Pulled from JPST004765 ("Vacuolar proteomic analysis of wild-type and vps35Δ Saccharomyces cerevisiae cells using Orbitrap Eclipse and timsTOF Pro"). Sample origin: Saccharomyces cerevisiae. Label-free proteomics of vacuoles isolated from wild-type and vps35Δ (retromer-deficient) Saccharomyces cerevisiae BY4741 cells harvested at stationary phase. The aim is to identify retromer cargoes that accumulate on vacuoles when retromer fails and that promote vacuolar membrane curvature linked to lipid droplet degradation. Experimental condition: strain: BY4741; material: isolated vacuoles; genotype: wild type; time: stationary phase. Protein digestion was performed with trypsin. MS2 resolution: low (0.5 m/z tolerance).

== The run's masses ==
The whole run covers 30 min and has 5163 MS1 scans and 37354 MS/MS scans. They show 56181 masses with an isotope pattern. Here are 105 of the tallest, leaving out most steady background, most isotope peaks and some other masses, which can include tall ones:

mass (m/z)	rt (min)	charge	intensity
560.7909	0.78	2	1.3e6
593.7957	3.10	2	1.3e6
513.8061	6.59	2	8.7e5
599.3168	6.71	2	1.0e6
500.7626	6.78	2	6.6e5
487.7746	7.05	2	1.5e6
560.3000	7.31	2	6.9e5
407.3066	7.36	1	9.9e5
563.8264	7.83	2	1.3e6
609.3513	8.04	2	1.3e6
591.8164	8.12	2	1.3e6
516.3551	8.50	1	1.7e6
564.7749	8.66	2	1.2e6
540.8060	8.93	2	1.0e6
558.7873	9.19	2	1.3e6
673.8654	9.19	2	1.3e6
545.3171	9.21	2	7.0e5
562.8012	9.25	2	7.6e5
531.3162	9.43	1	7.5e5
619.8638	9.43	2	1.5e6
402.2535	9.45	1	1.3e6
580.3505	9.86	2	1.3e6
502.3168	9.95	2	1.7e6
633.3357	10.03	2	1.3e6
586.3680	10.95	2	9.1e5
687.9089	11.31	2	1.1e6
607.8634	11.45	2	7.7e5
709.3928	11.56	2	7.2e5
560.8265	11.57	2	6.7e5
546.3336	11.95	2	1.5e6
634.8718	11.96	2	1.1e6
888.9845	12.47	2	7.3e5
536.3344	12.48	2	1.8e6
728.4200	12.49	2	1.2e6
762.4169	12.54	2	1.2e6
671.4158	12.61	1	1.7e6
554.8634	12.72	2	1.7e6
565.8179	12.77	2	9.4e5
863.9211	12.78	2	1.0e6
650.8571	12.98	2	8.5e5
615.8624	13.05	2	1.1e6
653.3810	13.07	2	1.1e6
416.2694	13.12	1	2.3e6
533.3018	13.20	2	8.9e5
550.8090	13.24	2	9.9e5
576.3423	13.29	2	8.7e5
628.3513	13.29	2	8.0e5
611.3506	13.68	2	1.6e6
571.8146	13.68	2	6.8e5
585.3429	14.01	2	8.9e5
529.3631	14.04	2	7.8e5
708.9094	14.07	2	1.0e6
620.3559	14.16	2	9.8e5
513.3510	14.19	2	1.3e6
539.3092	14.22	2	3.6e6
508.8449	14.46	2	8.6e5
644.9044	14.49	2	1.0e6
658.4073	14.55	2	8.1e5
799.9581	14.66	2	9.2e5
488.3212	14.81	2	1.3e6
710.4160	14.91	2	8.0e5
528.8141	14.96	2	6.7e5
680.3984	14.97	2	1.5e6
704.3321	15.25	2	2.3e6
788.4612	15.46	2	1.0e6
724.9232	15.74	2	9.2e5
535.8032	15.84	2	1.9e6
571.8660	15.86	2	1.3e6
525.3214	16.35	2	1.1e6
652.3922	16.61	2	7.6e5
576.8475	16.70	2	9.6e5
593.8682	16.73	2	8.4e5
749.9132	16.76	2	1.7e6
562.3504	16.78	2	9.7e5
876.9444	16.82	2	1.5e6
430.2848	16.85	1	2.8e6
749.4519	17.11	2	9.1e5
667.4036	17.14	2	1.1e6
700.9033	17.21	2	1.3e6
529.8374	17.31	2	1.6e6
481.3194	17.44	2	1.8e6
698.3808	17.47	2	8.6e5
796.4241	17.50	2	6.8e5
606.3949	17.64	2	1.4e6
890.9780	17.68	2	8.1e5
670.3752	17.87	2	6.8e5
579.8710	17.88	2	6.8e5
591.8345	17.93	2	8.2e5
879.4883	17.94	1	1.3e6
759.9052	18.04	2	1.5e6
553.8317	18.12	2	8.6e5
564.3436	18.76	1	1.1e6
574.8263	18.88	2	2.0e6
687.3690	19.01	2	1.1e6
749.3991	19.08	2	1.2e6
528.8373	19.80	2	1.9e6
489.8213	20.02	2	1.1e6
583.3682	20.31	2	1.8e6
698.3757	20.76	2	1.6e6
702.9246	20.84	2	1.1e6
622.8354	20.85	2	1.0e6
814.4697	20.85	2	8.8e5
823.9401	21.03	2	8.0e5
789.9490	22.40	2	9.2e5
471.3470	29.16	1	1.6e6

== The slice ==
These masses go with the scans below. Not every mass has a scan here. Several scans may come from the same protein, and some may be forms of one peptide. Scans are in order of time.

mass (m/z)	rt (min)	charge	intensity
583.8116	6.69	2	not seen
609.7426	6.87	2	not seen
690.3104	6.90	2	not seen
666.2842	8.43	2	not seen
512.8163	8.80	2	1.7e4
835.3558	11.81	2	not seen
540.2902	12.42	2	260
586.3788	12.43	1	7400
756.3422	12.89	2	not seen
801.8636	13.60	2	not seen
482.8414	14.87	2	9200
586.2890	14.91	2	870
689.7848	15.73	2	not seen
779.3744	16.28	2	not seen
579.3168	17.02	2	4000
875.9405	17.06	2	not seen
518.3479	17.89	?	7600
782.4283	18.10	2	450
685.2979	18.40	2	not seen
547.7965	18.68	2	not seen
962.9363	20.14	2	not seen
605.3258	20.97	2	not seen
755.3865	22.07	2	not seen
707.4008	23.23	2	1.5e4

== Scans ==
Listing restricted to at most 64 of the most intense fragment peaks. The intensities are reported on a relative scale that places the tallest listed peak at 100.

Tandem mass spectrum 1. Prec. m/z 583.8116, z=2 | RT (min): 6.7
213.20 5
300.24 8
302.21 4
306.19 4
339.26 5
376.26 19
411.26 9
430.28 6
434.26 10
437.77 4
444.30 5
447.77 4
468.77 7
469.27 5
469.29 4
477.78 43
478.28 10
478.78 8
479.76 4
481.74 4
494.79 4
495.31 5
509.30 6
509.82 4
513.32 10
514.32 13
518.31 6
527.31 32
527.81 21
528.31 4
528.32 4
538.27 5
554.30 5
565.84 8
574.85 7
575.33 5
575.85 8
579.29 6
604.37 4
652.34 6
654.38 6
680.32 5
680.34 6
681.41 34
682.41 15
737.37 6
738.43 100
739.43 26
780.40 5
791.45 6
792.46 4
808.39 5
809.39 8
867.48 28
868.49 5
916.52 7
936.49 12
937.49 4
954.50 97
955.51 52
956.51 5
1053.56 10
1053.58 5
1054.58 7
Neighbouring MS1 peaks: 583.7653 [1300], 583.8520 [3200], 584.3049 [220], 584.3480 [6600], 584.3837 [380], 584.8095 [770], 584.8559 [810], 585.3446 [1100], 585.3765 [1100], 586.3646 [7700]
Match: IVSEGPAHTGAK, probability 0.99
Peaks accounted for: 213.20 is b_2, 300.24 is b_3, 376.26 is y_4, 411.26 is b_4-H2O, 434.26 is y_9^2, 477.78 is y_10^2, 495.31 is y_5-H2O, 513.32 is y_5, 527.31 is y_11^2, 574.85 is parent-H2O^2, 654.38 is b_7, 681.41 is y_7, 682.41 is y_7 M+1, 738.43 is y_8, 739.43 is y_8 M+1, 791.45 is b_8, 792.46 is b_8 M+1, 867.48 is y_9, 868.49 is y_9 M+1, 936.49 is y_10-H2O, 954.50 is y_10, 955.51 is y_10 M+1, 1053.56 is y_11

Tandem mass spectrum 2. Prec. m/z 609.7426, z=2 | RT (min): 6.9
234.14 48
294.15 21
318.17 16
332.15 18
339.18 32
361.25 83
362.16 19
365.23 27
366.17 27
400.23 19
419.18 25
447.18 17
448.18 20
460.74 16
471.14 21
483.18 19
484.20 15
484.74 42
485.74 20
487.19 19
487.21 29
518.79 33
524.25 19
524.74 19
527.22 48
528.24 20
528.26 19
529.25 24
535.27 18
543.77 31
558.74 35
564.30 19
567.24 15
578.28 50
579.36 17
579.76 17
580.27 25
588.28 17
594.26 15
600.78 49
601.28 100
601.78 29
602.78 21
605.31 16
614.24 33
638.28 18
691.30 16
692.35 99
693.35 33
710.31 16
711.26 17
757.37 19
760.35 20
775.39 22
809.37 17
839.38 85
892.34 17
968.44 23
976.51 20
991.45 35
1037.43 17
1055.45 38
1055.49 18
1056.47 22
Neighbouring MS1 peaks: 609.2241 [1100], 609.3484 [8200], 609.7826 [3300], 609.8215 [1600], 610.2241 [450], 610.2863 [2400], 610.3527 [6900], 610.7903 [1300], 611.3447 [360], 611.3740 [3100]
Match: YSEM(ox)SDEDVK, probability 0.99
Peaks accounted for: 361.25 is y_3, 484.74 is y_8^2, 527.22 is b_4, 528.24 is b_4 M+1, 588.28 is y_5-NH3, 600.78 is parent-H2O^2, 605.31 is y_5, 614.24 is b_5, 692.35 is y_6, 693.35 is y_6 M+1, 711.26 is b_6-H2O, 839.38 is y_7, 968.44 is y_8, 1037.43 is y_9-H2O, 1055.45 is y_9

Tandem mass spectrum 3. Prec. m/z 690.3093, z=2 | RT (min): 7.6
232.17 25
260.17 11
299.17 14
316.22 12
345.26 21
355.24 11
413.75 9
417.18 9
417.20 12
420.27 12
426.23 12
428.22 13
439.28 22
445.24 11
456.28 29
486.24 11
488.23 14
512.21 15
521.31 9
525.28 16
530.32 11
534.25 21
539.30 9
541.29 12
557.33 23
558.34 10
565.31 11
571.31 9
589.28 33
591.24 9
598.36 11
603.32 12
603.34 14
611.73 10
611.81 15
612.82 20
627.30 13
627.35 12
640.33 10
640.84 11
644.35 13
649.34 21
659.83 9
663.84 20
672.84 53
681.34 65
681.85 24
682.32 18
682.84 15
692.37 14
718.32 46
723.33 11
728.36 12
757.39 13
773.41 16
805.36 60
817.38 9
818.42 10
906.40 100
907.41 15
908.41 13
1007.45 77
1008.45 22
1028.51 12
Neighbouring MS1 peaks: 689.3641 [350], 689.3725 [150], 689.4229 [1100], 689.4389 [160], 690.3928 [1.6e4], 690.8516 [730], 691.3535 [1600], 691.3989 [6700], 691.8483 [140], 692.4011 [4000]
Match: TGTLTTSETAHNM(ox), probability 0.99
Peaks accounted for: 232.17 is a_3, 260.17 is b_3, 345.26 is a_4, 355.24 is b_4-H2O, 417.20 is y_3, 456.28 is b_5-H2O, 488.23 is y_4, 557.33 is b_6-H2O, 558.34 is b_6-H2O M+1, 571.31 is y_5-H2O, 589.28 is y_5, 644.35 is b_7-H2O, 681.34 is parent-H2O^2, 718.32 is y_6, 773.41 is b_8-H2O, 805.36 is y_7, 906.40 is y_8, 907.41 is y_8 M+1, 1007.45 is y_9, 1008.45 is y_9 M+1

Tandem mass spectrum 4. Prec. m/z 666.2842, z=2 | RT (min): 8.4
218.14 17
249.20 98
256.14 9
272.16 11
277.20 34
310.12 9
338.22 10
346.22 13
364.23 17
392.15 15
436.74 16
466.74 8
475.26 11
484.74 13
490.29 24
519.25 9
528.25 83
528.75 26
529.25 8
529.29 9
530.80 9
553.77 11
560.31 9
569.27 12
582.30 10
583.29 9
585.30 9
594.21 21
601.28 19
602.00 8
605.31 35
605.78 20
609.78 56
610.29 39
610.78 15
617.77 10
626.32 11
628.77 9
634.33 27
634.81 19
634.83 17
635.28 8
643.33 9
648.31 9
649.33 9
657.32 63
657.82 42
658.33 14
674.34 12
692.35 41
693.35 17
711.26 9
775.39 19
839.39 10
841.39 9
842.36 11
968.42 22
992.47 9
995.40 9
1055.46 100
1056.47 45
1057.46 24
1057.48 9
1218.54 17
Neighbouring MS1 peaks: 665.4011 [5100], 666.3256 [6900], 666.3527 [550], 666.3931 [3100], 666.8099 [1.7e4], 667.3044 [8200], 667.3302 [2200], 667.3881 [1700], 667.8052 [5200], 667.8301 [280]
Relative to scan 2, the neutral mass is about 113.08 Da heavier. The peaks in common include scan 2's y_5, y_6, y_7, y_8, y_8^2 and y_9.
Match: LYSEM(ox)SDEDVK, probability 0.99
Peaks accounted for: 249.20 is a_2, 277.20 is b_2, 346.22 is b_3-H2O, 364.23 is b_3, 475.26 is b_4-H2O, 484.74 is y_8^2, 490.29 is y_4, 528.25 is y_9^2, 605.31 is y_5, 609.78 is y_10^2, 657.32 is parent-H2O^2, 674.34 is y_6-H2O, 692.35 is y_6, 693.35 is y_6 M+1, 839.39 is y_7, 842.36 is b_7, 968.42 is y_8, 1055.46 is y_9, 1056.47 is y_9 M+1, 1218.54 is y_10

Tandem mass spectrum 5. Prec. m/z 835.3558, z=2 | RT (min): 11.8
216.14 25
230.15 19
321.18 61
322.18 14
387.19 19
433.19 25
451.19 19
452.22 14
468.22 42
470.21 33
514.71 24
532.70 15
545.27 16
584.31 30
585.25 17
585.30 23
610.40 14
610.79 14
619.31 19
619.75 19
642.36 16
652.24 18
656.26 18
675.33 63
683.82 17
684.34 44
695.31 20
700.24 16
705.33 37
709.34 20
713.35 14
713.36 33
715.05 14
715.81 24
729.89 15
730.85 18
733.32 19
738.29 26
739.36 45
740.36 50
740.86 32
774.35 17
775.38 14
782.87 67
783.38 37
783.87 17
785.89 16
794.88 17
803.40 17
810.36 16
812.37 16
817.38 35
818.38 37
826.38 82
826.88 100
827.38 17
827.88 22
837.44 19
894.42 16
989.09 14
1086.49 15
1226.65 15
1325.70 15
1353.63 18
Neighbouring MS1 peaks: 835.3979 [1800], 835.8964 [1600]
Match: KDPNEEFNDIM(ox)QSS, probability 0.99
Peaks accounted for: 216.14 is a_2, 321.18 is y_3, 451.19 is y_4-NH3, 468.22 is y_4, 584.31 is b_5, 675.33 is b_11^2, 695.31 is b_6-H2O, 713.36 is b_6, 739.36 is b_12^2, 782.87 is b_13^2, 810.36 is y_7, 826.38 is parent-H2O^2, 1086.49 is y_9

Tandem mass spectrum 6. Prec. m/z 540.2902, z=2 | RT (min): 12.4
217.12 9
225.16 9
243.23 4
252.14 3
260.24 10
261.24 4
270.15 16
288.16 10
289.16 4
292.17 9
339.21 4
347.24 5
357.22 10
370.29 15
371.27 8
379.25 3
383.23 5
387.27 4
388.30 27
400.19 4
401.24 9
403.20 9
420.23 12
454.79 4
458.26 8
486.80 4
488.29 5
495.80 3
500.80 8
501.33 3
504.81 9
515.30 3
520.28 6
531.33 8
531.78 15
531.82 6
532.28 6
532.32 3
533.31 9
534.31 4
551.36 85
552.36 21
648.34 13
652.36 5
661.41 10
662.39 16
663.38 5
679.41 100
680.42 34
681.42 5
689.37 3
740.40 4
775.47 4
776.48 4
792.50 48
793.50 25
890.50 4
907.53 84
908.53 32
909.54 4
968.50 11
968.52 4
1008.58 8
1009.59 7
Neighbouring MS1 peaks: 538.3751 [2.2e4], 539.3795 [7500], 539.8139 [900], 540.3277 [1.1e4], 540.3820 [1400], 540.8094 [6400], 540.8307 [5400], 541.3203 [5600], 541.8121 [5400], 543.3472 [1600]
Match: ATDLQYQLK, probability 0.99
Peaks accounted for: 243.23 is y_2-NH3, 260.24 is y_2, 270.15 is b_3-H2O, 288.16 is b_3, 370.29 is y_3-H2O, 383.23 is b_4-H2O, 388.30 is y_3, 401.24 is b_4, 501.33 is a_5, 504.81 is y_8^2, 531.33 is parent-H2O^2, 533.31 is y_4-H2O, 551.36 is y_4, 552.36 is y_4 M+1, 661.41 is y_5-H2O, 662.39 is y_5-NH3, 663.38 is y_5-NH3 M+1, 679.41 is y_5, 680.42 is y_5 M+1, 775.47 is y_6-NH3, 792.50 is y_6, 793.50 is y_6 M+1, 890.50 is y_7-NH3, 907.53 is y_7, 908.53 is y_7 M+1, 1008.58 is y_8

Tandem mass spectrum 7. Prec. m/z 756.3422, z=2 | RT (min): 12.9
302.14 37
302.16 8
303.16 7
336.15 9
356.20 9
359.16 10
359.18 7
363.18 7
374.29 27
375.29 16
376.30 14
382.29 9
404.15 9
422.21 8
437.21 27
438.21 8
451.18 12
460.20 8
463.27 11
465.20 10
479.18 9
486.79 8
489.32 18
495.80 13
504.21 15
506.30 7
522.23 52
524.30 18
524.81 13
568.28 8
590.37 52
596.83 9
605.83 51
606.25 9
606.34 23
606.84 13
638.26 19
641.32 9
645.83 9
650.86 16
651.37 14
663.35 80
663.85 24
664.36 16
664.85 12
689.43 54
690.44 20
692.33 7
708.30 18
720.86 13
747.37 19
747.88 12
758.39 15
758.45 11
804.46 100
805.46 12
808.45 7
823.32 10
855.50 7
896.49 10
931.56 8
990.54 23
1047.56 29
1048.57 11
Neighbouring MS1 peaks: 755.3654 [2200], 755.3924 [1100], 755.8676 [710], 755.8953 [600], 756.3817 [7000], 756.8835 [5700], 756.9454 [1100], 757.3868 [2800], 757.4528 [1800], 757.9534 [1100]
Match: ADDYGWDVTDARK, probability 0.99
Peaks accounted for: 302.14 is b_3, 374.29 is y_3, 437.21 is a_4, 465.20 is b_4, 489.32 is y_4, 495.80 is y_8^2, 504.21 is b_5-H2O, 522.23 is b_5, 524.30 is y_9^2, 590.37 is y_5, 605.83 is y_10^2, 663.35 is y_11^2, 689.43 is y_6, 690.44 is y_6 M+1, 708.30 is b_6, 720.86 is y_12^2, 747.37 is parent-H2O^2, 804.46 is y_7, 805.46 is y_7 M+1, 823.32 is b_7, 990.54 is y_8, 1047.56 is y_9, 1048.57 is y_9 M+1

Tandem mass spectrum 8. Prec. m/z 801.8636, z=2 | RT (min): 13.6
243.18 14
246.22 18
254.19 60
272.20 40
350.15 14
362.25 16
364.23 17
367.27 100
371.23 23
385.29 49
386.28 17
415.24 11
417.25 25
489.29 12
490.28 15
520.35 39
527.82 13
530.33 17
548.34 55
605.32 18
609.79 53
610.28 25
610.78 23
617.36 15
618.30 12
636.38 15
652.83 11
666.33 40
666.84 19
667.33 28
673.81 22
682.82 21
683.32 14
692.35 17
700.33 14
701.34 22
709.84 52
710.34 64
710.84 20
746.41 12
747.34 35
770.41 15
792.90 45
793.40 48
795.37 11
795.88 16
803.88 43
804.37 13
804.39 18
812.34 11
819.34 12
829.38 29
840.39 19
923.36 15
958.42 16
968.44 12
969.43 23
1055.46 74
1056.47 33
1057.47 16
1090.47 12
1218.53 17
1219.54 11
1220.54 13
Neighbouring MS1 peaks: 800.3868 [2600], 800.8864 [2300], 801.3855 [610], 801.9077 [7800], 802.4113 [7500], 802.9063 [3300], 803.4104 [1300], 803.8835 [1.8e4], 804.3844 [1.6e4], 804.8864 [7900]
Against scan 4, the neutral mass is about 271.16 Da heavier. Recurring here: that scan's y_4, y_5, y_6, y_8, y_9, y_10 and y_10^2. Moved by the same mass: scan 4's b_2 to 548.34 (b_5 here).
Match: AISLYSEM(ox)SDEDVK, probability 0.99
Peaks accounted for: 246.22 is y_2, 254.19 is b_3-H2O, 272.20 is b_3, 367.27 is b_4-H2O, 385.29 is b_4, 386.28 is b_4 M+1, 490.28 is y_4, 520.35 is a_5, 530.33 is b_5-H2O, 548.34 is b_5, 605.32 is y_5, 609.79 is y_10^2, 617.36 is b_6-H2O, 666.33 is y_11^2, 692.35 is y_6, 709.84 is y_12^2, 746.41 is b_7-H2O, 792.90 is parent-H2O^2, 968.44 is y_8, 1055.46 is y_9, 1056.47 is y_9 M+1, 1218.53 is y_10, 1219.54 is y_10 M+1

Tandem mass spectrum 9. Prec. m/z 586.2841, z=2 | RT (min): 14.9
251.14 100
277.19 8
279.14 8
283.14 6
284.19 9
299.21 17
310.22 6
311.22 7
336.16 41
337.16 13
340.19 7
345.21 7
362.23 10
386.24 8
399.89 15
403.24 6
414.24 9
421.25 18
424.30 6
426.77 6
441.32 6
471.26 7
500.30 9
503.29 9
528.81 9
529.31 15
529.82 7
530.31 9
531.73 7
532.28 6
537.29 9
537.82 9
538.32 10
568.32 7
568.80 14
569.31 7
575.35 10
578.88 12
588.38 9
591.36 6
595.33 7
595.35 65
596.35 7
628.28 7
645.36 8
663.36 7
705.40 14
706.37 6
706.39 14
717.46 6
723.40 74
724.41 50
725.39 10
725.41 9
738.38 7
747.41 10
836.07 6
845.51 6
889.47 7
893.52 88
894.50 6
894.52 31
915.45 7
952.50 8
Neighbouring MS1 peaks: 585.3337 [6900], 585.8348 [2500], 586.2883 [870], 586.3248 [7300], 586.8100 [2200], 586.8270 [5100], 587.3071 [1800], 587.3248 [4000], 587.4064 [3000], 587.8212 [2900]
Match: DYGLQGDLYK, probability 0.99
Peaks accounted for: 251.14 is a_2, 279.14 is b_2, 310.22 is y_2, 336.16 is b_3, 362.23 is y_6^2, 421.25 is a_4, 528.81 is y_9^2, 538.32 is y_4, 595.35 is y_5, 596.35 is y_5 M+1, 705.40 is y_6-H2O, 706.39 is y_6-NH3, 723.40 is y_6, 893.52 is y_8, 894.50 is y_8 M+1

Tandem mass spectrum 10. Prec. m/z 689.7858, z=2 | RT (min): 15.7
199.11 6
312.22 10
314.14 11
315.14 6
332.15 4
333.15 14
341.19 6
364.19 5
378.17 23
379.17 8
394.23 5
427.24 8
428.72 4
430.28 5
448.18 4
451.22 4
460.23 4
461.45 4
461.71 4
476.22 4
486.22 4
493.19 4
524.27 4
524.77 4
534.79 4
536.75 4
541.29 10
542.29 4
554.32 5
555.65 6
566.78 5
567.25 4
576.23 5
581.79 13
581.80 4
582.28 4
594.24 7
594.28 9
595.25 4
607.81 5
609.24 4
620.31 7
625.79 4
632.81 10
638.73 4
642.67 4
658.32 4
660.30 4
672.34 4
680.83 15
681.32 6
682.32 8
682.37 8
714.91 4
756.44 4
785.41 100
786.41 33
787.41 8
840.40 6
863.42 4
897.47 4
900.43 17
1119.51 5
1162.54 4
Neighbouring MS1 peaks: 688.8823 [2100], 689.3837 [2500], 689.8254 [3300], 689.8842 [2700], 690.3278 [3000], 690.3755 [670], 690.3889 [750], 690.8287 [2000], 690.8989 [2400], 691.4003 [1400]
Match: DTDFDPFNDHR, probability 0.99
Peaks accounted for: 199.11 is b_2-H2O, 312.22 is y_2, 314.14 is b_3-H2O, 332.15 is b_3, 427.24 is y_3, 451.22 is a_4, 541.29 is y_4, 542.29 is y_4 M+1, 576.23 is b_5-H2O, 581.79 is y_9^2, 594.28 is b_5, 595.25 is b_5 M+1, 680.83 is parent-H2O^2, 785.41 is y_6, 786.41 is y_6 M+1, 900.43 is y_7, 1162.54 is y_9

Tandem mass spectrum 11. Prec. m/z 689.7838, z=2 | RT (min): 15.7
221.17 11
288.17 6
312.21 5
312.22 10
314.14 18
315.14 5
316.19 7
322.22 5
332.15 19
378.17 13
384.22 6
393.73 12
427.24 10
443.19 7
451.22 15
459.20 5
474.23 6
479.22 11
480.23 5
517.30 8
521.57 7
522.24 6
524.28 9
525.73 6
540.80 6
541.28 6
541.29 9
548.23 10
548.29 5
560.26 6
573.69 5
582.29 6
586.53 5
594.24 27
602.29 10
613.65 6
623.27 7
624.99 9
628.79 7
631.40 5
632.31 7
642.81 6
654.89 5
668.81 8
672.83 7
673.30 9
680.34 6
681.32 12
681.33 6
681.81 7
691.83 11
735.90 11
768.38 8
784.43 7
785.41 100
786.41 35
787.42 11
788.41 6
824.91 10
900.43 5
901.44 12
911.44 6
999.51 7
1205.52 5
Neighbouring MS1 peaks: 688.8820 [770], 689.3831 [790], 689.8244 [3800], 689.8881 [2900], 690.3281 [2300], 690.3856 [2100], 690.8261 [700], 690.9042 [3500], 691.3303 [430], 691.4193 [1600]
The same precursor as scan 10 and at about the same time. The peaks in common include that scan's b_3, b_5, y_2, y_3, y_4, y_6 and y_7.
Match: DTDFDPFNDHR, probability 0.99
Peaks accounted for: 312.22 is y_2, 314.14 is b_3-H2O, 332.15 is b_3, 427.24 is y_3, 451.22 is a_4, 479.22 is b_4, 524.28 is y_4-NH3 or y_8^2, 541.29 is y_4, 594.24 is b_5, 632.31 is y_10^2, 673.30 is b_6-H2O, 768.38 is y_6-NH3, 785.41 is y_6, 786.41 is y_6 M+1, 900.43 is y_7

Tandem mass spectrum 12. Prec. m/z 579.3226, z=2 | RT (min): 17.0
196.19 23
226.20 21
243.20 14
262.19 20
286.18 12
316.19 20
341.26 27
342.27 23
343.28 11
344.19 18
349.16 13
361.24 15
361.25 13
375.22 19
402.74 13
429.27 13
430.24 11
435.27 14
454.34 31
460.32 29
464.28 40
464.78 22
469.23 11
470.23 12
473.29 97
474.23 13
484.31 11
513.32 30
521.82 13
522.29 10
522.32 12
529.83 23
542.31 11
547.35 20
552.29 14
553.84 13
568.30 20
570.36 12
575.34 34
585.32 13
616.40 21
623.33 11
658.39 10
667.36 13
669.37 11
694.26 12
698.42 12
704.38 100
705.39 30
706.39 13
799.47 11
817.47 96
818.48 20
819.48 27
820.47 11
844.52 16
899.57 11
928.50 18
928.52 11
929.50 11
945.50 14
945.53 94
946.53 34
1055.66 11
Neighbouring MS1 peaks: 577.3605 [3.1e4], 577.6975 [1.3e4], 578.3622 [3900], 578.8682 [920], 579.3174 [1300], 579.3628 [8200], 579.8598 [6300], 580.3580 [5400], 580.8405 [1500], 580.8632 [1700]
Match: VLQLEDVVDK, probability 0.99
Peaks accounted for: 262.19 is y_2, 341.26 is b_3, 361.24 is y_3, 454.34 is b_4, 460.32 is y_4, 464.28 is y_8-H2O^2, 473.29 is y_8^2, 529.83 is y_9^2, 570.36 is parent-H2O^2, 575.34 is y_5, 698.42 is b_6, 704.38 is y_6, 705.39 is y_6 M+1, 799.47 is y_7-H2O, 817.47 is y_7, 818.48 is y_7 M+1, 928.50 is y_8-NH3, 945.53 is y_8, 946.53 is y_8 M+1

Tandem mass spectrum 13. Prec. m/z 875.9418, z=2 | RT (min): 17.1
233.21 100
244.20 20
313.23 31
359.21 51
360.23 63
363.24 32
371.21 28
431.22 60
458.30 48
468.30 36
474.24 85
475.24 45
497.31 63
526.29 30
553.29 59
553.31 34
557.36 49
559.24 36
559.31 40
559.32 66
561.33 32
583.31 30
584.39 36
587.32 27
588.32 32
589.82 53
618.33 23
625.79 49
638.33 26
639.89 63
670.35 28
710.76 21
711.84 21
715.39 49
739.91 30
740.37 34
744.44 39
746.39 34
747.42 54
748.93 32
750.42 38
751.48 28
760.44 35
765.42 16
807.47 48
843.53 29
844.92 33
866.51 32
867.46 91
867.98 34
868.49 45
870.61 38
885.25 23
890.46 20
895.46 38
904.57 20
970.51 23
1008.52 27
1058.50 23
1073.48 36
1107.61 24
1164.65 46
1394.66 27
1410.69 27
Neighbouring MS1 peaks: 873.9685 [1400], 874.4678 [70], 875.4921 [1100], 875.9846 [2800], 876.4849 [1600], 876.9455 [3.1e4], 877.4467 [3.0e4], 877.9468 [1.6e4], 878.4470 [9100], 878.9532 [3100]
Match: WATDIGNHLGEVVDPK, probability 0.99
Peaks accounted for: 244.20 is y_2, 359.21 is y_3 or b_3, 458.30 is y_4, 474.24 is b_4, 497.31 is y_9^2, 557.36 is y_5, 559.32 is a_5, 587.32 is b_5, 740.37 is b_7-H2O, 747.42 is y_14^2, 895.46 is b_8, 1008.52 is b_9, 1107.61 is y_10, 1164.65 is y_11

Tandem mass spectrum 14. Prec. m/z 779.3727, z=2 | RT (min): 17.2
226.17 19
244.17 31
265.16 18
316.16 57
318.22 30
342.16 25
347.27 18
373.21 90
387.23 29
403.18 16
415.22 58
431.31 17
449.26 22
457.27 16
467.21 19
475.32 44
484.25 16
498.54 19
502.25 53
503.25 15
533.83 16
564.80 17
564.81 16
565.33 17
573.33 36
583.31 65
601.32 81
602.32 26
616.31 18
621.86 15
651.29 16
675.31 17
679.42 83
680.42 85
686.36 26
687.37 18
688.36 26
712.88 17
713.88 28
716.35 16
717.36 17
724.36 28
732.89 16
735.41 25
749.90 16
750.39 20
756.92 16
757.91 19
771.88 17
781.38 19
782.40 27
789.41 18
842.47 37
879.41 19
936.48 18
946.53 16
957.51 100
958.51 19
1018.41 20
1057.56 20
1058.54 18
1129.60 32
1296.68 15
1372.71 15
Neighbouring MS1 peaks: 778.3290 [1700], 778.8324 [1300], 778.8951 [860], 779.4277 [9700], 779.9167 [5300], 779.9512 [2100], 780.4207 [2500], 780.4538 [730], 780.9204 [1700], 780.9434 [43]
Match: SVGEEVDYGFGAISK, probability 0.99
Peaks accounted for: 226.17 is b_3-H2O, 244.17 is b_3, 347.27 is y_3, 373.21 is b_4, 457.27 is y_5-H2O, 475.32 is y_5, 484.25 is b_5-H2O, 502.25 is b_5, 503.25 is b_5 M+1, 573.33 is a_6, 583.31 is b_6-H2O, 601.32 is b_6, 602.32 is b_6 M+1, 679.42 is y_7, 686.36 is y_13^2, 688.36 is a_7, 716.35 is b_7, 842.47 is y_8, 879.41 is b_8, 936.48 is b_9, 957.51 is y_9, 958.51 is y_9 M+1, 1296.68 is y_12-H2O or a_13

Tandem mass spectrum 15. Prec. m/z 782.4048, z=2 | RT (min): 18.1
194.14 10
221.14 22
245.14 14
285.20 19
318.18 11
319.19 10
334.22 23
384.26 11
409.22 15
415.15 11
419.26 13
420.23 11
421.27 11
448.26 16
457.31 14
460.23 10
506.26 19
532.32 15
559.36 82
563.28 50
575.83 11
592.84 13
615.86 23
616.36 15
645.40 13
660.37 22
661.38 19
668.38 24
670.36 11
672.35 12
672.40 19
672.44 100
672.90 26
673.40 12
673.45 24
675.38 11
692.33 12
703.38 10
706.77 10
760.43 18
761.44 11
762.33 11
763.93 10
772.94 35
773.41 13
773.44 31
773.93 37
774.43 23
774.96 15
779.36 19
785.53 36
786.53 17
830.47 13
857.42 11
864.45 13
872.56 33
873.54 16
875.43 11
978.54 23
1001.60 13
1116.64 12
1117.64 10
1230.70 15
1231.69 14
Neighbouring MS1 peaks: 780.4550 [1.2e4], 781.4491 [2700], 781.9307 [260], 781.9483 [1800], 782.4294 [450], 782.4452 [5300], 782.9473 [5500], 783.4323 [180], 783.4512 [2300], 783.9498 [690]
Match: GYINDESILNNAIK, probability 0.99
Peaks accounted for: 221.14 is b_2, 334.22 is b_3, 448.26 is b_4, 559.36 is y_5, 563.28 is b_5, 615.86 is y_11^2, 672.44 is y_6, 675.38 is b_6-NH3, 692.33 is b_6, 772.94 is parent-H2O^2, 779.36 is b_7, 785.53 is y_7, 786.53 is y_7 M+1, 864.45 is a_8, 872.56 is y_8, 873.54 is y_8 M+1, 875.43 is b_8-NH3, 1001.60 is y_9, 1116.64 is y_10, 1117.64 is y_10 M+1, 1230.70 is y_11, 1231.69 is y_11 M+1

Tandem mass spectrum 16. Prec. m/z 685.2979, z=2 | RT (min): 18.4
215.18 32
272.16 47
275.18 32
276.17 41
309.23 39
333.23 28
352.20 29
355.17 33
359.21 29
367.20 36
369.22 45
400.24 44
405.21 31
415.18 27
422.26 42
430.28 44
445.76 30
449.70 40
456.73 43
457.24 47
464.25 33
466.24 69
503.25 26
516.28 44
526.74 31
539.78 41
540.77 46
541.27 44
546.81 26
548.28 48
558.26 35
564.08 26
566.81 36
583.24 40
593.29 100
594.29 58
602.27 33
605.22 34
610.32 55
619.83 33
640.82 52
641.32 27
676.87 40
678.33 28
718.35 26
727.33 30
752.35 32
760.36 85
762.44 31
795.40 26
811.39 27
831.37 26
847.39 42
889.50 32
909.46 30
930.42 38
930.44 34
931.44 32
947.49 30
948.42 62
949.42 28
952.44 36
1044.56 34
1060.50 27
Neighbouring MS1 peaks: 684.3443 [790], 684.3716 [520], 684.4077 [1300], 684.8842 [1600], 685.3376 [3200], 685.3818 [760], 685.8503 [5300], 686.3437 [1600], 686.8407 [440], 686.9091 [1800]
Match: VGDPFDESTFQGA, probability 0.99
Peaks accounted for: 272.16 is b_3, 275.18 is y_3, 352.20 is b_4-NH3, 369.22 is b_4, 422.26 is y_4, 516.28 is b_5, 610.32 is y_6, 760.36 is b_7, 847.39 is b_8, 930.42 is b_9-H2O, 948.42 is b_9, 949.42 is b_9 M+1

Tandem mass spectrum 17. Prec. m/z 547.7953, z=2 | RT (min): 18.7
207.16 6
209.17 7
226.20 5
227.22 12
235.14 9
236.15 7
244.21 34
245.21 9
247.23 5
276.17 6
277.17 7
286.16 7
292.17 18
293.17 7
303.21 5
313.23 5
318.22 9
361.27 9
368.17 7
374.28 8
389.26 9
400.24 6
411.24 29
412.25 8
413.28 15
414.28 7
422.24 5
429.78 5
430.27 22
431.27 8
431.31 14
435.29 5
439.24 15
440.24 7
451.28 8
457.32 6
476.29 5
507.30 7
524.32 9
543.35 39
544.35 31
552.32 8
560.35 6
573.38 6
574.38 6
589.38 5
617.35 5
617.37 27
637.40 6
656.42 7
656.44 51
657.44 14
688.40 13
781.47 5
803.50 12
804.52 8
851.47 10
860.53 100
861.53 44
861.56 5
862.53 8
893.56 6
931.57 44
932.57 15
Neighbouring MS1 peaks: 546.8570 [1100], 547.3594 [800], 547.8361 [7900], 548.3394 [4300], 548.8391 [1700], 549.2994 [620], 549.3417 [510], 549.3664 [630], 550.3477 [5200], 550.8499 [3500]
Match: YAGFLLADPK, probability 0.99
Peaks accounted for: 207.16 is a_2, 226.20 is y_2-H2O, 227.22 is y_2-NH3, 235.14 is b_2, 244.21 is y_2, 292.17 is b_3, 411.24 is a_4, 413.28 is y_4-NH3, 430.27 is y_4, 431.27 is y_4 M+1, 439.24 is b_4, 524.32 is a_5, 543.35 is y_5, 552.32 is b_5, 637.40 is a_6, 656.44 is y_6, 657.44 is y_6 M+1, 803.50 is y_7, 851.47 is b_8, 860.53 is y_8, 861.53 is y_8 M+1, 931.57 is y_9, 932.57 is y_9 M+1

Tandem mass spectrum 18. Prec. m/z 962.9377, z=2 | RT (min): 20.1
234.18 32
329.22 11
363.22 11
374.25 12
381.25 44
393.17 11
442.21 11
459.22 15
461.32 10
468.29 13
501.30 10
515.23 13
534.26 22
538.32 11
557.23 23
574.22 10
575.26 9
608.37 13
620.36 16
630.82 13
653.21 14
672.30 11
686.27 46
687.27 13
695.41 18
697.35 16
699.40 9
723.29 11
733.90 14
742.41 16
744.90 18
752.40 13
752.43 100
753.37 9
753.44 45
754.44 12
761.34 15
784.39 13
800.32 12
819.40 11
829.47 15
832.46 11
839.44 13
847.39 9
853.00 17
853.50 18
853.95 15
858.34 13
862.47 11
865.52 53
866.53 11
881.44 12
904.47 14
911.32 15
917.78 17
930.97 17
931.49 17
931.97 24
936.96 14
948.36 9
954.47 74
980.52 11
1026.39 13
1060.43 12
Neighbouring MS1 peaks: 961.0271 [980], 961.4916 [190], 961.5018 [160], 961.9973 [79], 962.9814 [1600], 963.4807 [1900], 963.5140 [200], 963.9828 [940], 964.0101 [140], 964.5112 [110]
Match: YYDDENM(ox)ILGSNLFSK, probability 0.99
Peaks accounted for: 234.18 is y_2, 363.22 is y_3-H2O, 381.25 is y_3, 442.21 is b_3, 557.23 is b_4, 608.37 is y_5, 620.36 is y_11^2, 686.27 is b_5, 687.27 is b_5 M+1, 695.41 is y_6, 742.41 is y_13^2, 752.43 is y_7, 753.37 is y_7 M+1, 800.32 is b_6, 865.52 is y_8, 866.53 is y_8 M+1, 881.44 is y_15^2, 1060.43 is b_8

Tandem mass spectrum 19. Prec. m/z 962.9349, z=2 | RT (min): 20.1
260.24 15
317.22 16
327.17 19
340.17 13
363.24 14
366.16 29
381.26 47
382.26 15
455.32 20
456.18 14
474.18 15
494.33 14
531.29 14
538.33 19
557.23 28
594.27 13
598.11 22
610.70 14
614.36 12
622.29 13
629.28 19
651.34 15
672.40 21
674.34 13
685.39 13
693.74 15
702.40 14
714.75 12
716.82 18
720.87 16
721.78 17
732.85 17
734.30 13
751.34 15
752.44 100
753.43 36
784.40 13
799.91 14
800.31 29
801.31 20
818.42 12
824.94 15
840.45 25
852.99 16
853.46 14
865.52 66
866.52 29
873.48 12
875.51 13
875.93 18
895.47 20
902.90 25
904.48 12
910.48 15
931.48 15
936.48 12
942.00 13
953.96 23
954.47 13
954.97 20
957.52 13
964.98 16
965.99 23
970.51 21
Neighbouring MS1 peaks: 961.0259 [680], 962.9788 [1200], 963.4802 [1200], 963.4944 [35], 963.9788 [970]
Match: YYDDENM(ox)ILGSNLFSK, probability 0.35
Peaks accounted for: 327.17 is b_2, 363.24 is y_3-H2O, 381.26 is y_3, 382.26 is y_3 M+1, 494.33 is y_4, 557.23 is b_4, 752.44 is y_7, 753.43 is y_7 M+1, 799.91 is y_14^2, 800.31 is b_6, 865.52 is y_8, 866.52 is y_8 M+1, 953.96 is parent-H2O^2

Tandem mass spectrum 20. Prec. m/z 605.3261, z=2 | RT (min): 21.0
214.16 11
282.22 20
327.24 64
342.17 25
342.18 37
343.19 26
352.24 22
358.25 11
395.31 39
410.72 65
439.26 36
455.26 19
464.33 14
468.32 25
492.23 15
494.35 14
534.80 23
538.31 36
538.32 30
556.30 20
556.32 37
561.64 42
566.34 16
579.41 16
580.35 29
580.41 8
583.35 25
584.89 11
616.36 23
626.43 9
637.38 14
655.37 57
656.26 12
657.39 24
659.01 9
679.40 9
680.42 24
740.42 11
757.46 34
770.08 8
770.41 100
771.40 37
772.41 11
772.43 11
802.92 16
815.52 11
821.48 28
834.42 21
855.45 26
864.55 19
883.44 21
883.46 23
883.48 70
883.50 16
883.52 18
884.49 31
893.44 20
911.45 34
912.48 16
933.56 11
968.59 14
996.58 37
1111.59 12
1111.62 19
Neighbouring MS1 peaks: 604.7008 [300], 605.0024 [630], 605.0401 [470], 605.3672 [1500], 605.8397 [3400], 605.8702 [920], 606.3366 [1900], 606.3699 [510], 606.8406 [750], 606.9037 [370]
Match: VNILDVTLHAD, probability 0.99
Peaks accounted for: 214.16 is b_2, 327.24 is b_3, 342.18 is y_3, 455.26 is y_4, 538.32 is b_5-NH3 or y_5-H2O, 556.32 is y_5, 626.43 is a_6, 637.38 is b_6-NH3 or y_6-H2O, 655.37 is y_6, 656.26 is y_6 M+1, 770.41 is y_7, 771.40 is y_7 M+1, 883.48 is y_8, 996.58 is y_9

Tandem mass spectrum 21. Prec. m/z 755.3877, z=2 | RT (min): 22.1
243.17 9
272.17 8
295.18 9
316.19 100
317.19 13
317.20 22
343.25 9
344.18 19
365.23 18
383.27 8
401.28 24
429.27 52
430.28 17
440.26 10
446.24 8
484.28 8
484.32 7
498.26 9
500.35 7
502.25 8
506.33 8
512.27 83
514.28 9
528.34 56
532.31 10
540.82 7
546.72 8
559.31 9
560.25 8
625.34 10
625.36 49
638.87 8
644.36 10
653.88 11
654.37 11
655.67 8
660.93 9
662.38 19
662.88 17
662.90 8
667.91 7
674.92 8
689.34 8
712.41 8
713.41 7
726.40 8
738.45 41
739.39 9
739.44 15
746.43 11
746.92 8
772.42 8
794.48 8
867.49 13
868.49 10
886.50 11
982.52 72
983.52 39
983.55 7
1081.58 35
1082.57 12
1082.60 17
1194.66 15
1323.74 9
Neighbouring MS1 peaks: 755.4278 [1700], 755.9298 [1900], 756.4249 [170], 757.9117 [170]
Match: SVEIVDEIISDYK, probability 0.99
Peaks accounted for: 316.19 is b_3, 401.28 is a_4, 429.27 is b_4, 430.28 is b_4 M+1, 500.35 is a_5, 512.27 is y_4, 528.34 is b_5, 532.31 is y_9-H2O^2, 625.36 is y_5, 662.38 is y_11^2, 738.45 is y_6, 739.39 is y_6 M+1, 746.43 is parent-H2O^2, 772.42 is b_7, 867.49 is y_7, 982.52 is y_8, 983.52 is y_8 M+1, 1081.58 is y_9, 1082.57 is y_9 M+1, 1194.66 is y_10, 1323.74 is y_11

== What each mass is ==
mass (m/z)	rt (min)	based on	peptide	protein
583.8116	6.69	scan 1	IVSEGPAHTGAK	CRN1
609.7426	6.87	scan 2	YSEM(ox)SDEDVK	EFT1
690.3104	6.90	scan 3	TGTLTTSETAHNM(ox)	EFT1
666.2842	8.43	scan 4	LYSEM(ox)SDEDVK	EFT1
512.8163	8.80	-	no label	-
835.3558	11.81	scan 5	KDPNEEFNDIM(ox)QSS	PPZ1
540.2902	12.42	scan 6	ATDLQYQLK	SSO2
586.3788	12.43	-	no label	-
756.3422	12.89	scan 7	ADDYGWDVTDARK	EFT1
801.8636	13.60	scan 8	AISLYSEM(ox)SDEDVK	EFT1
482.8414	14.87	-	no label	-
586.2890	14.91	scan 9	DYGLQGDLYK	AIM45
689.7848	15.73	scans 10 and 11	DTDFDPFNDHR	CRN1
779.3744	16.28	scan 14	SVGEEVDYGFGAISK	ERG11
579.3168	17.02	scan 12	VLQLEDVVDK	CRN1
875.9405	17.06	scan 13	WATDIGNHLGEVVDPK	ATH1
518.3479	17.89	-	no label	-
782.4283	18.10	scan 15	GYINDESILNNAIK	ATH1
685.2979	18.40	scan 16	VGDPFDESTFQGA	ALD4
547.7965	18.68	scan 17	YAGFLLADPK	EFT1
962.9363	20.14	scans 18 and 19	YYDDENM(ox)ILGSNLFSK	ATH1
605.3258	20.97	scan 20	VNILDVTLHAD	EFT1
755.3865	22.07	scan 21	SVEIVDEIISDYK	SES1
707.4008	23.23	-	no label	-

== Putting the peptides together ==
- Scans 1, 10, 11 and 12: 3 peptides of Coronin-like protein (CRN1, Q06440). These scans cover residues 86-96, 216-227 and 618-627 of its 651 residues.
- Scans 2, 3, 4, 7, 8, 17 and 20: 7 peptides of Elongation factor 2 (EFT1, P32324). These scans cover residues 74-87, 466-478, 620-632, 686-696 and 714-723 of its 842 residues.
- Scans 13, 15 and 18: 3 peptides of Periplasmic acid trehalase ATH1 (ATH1, P48016). These scans cover residues 125-140, 665-680 and 723-736 of its 1211 residues. Scan 19 may belong here too.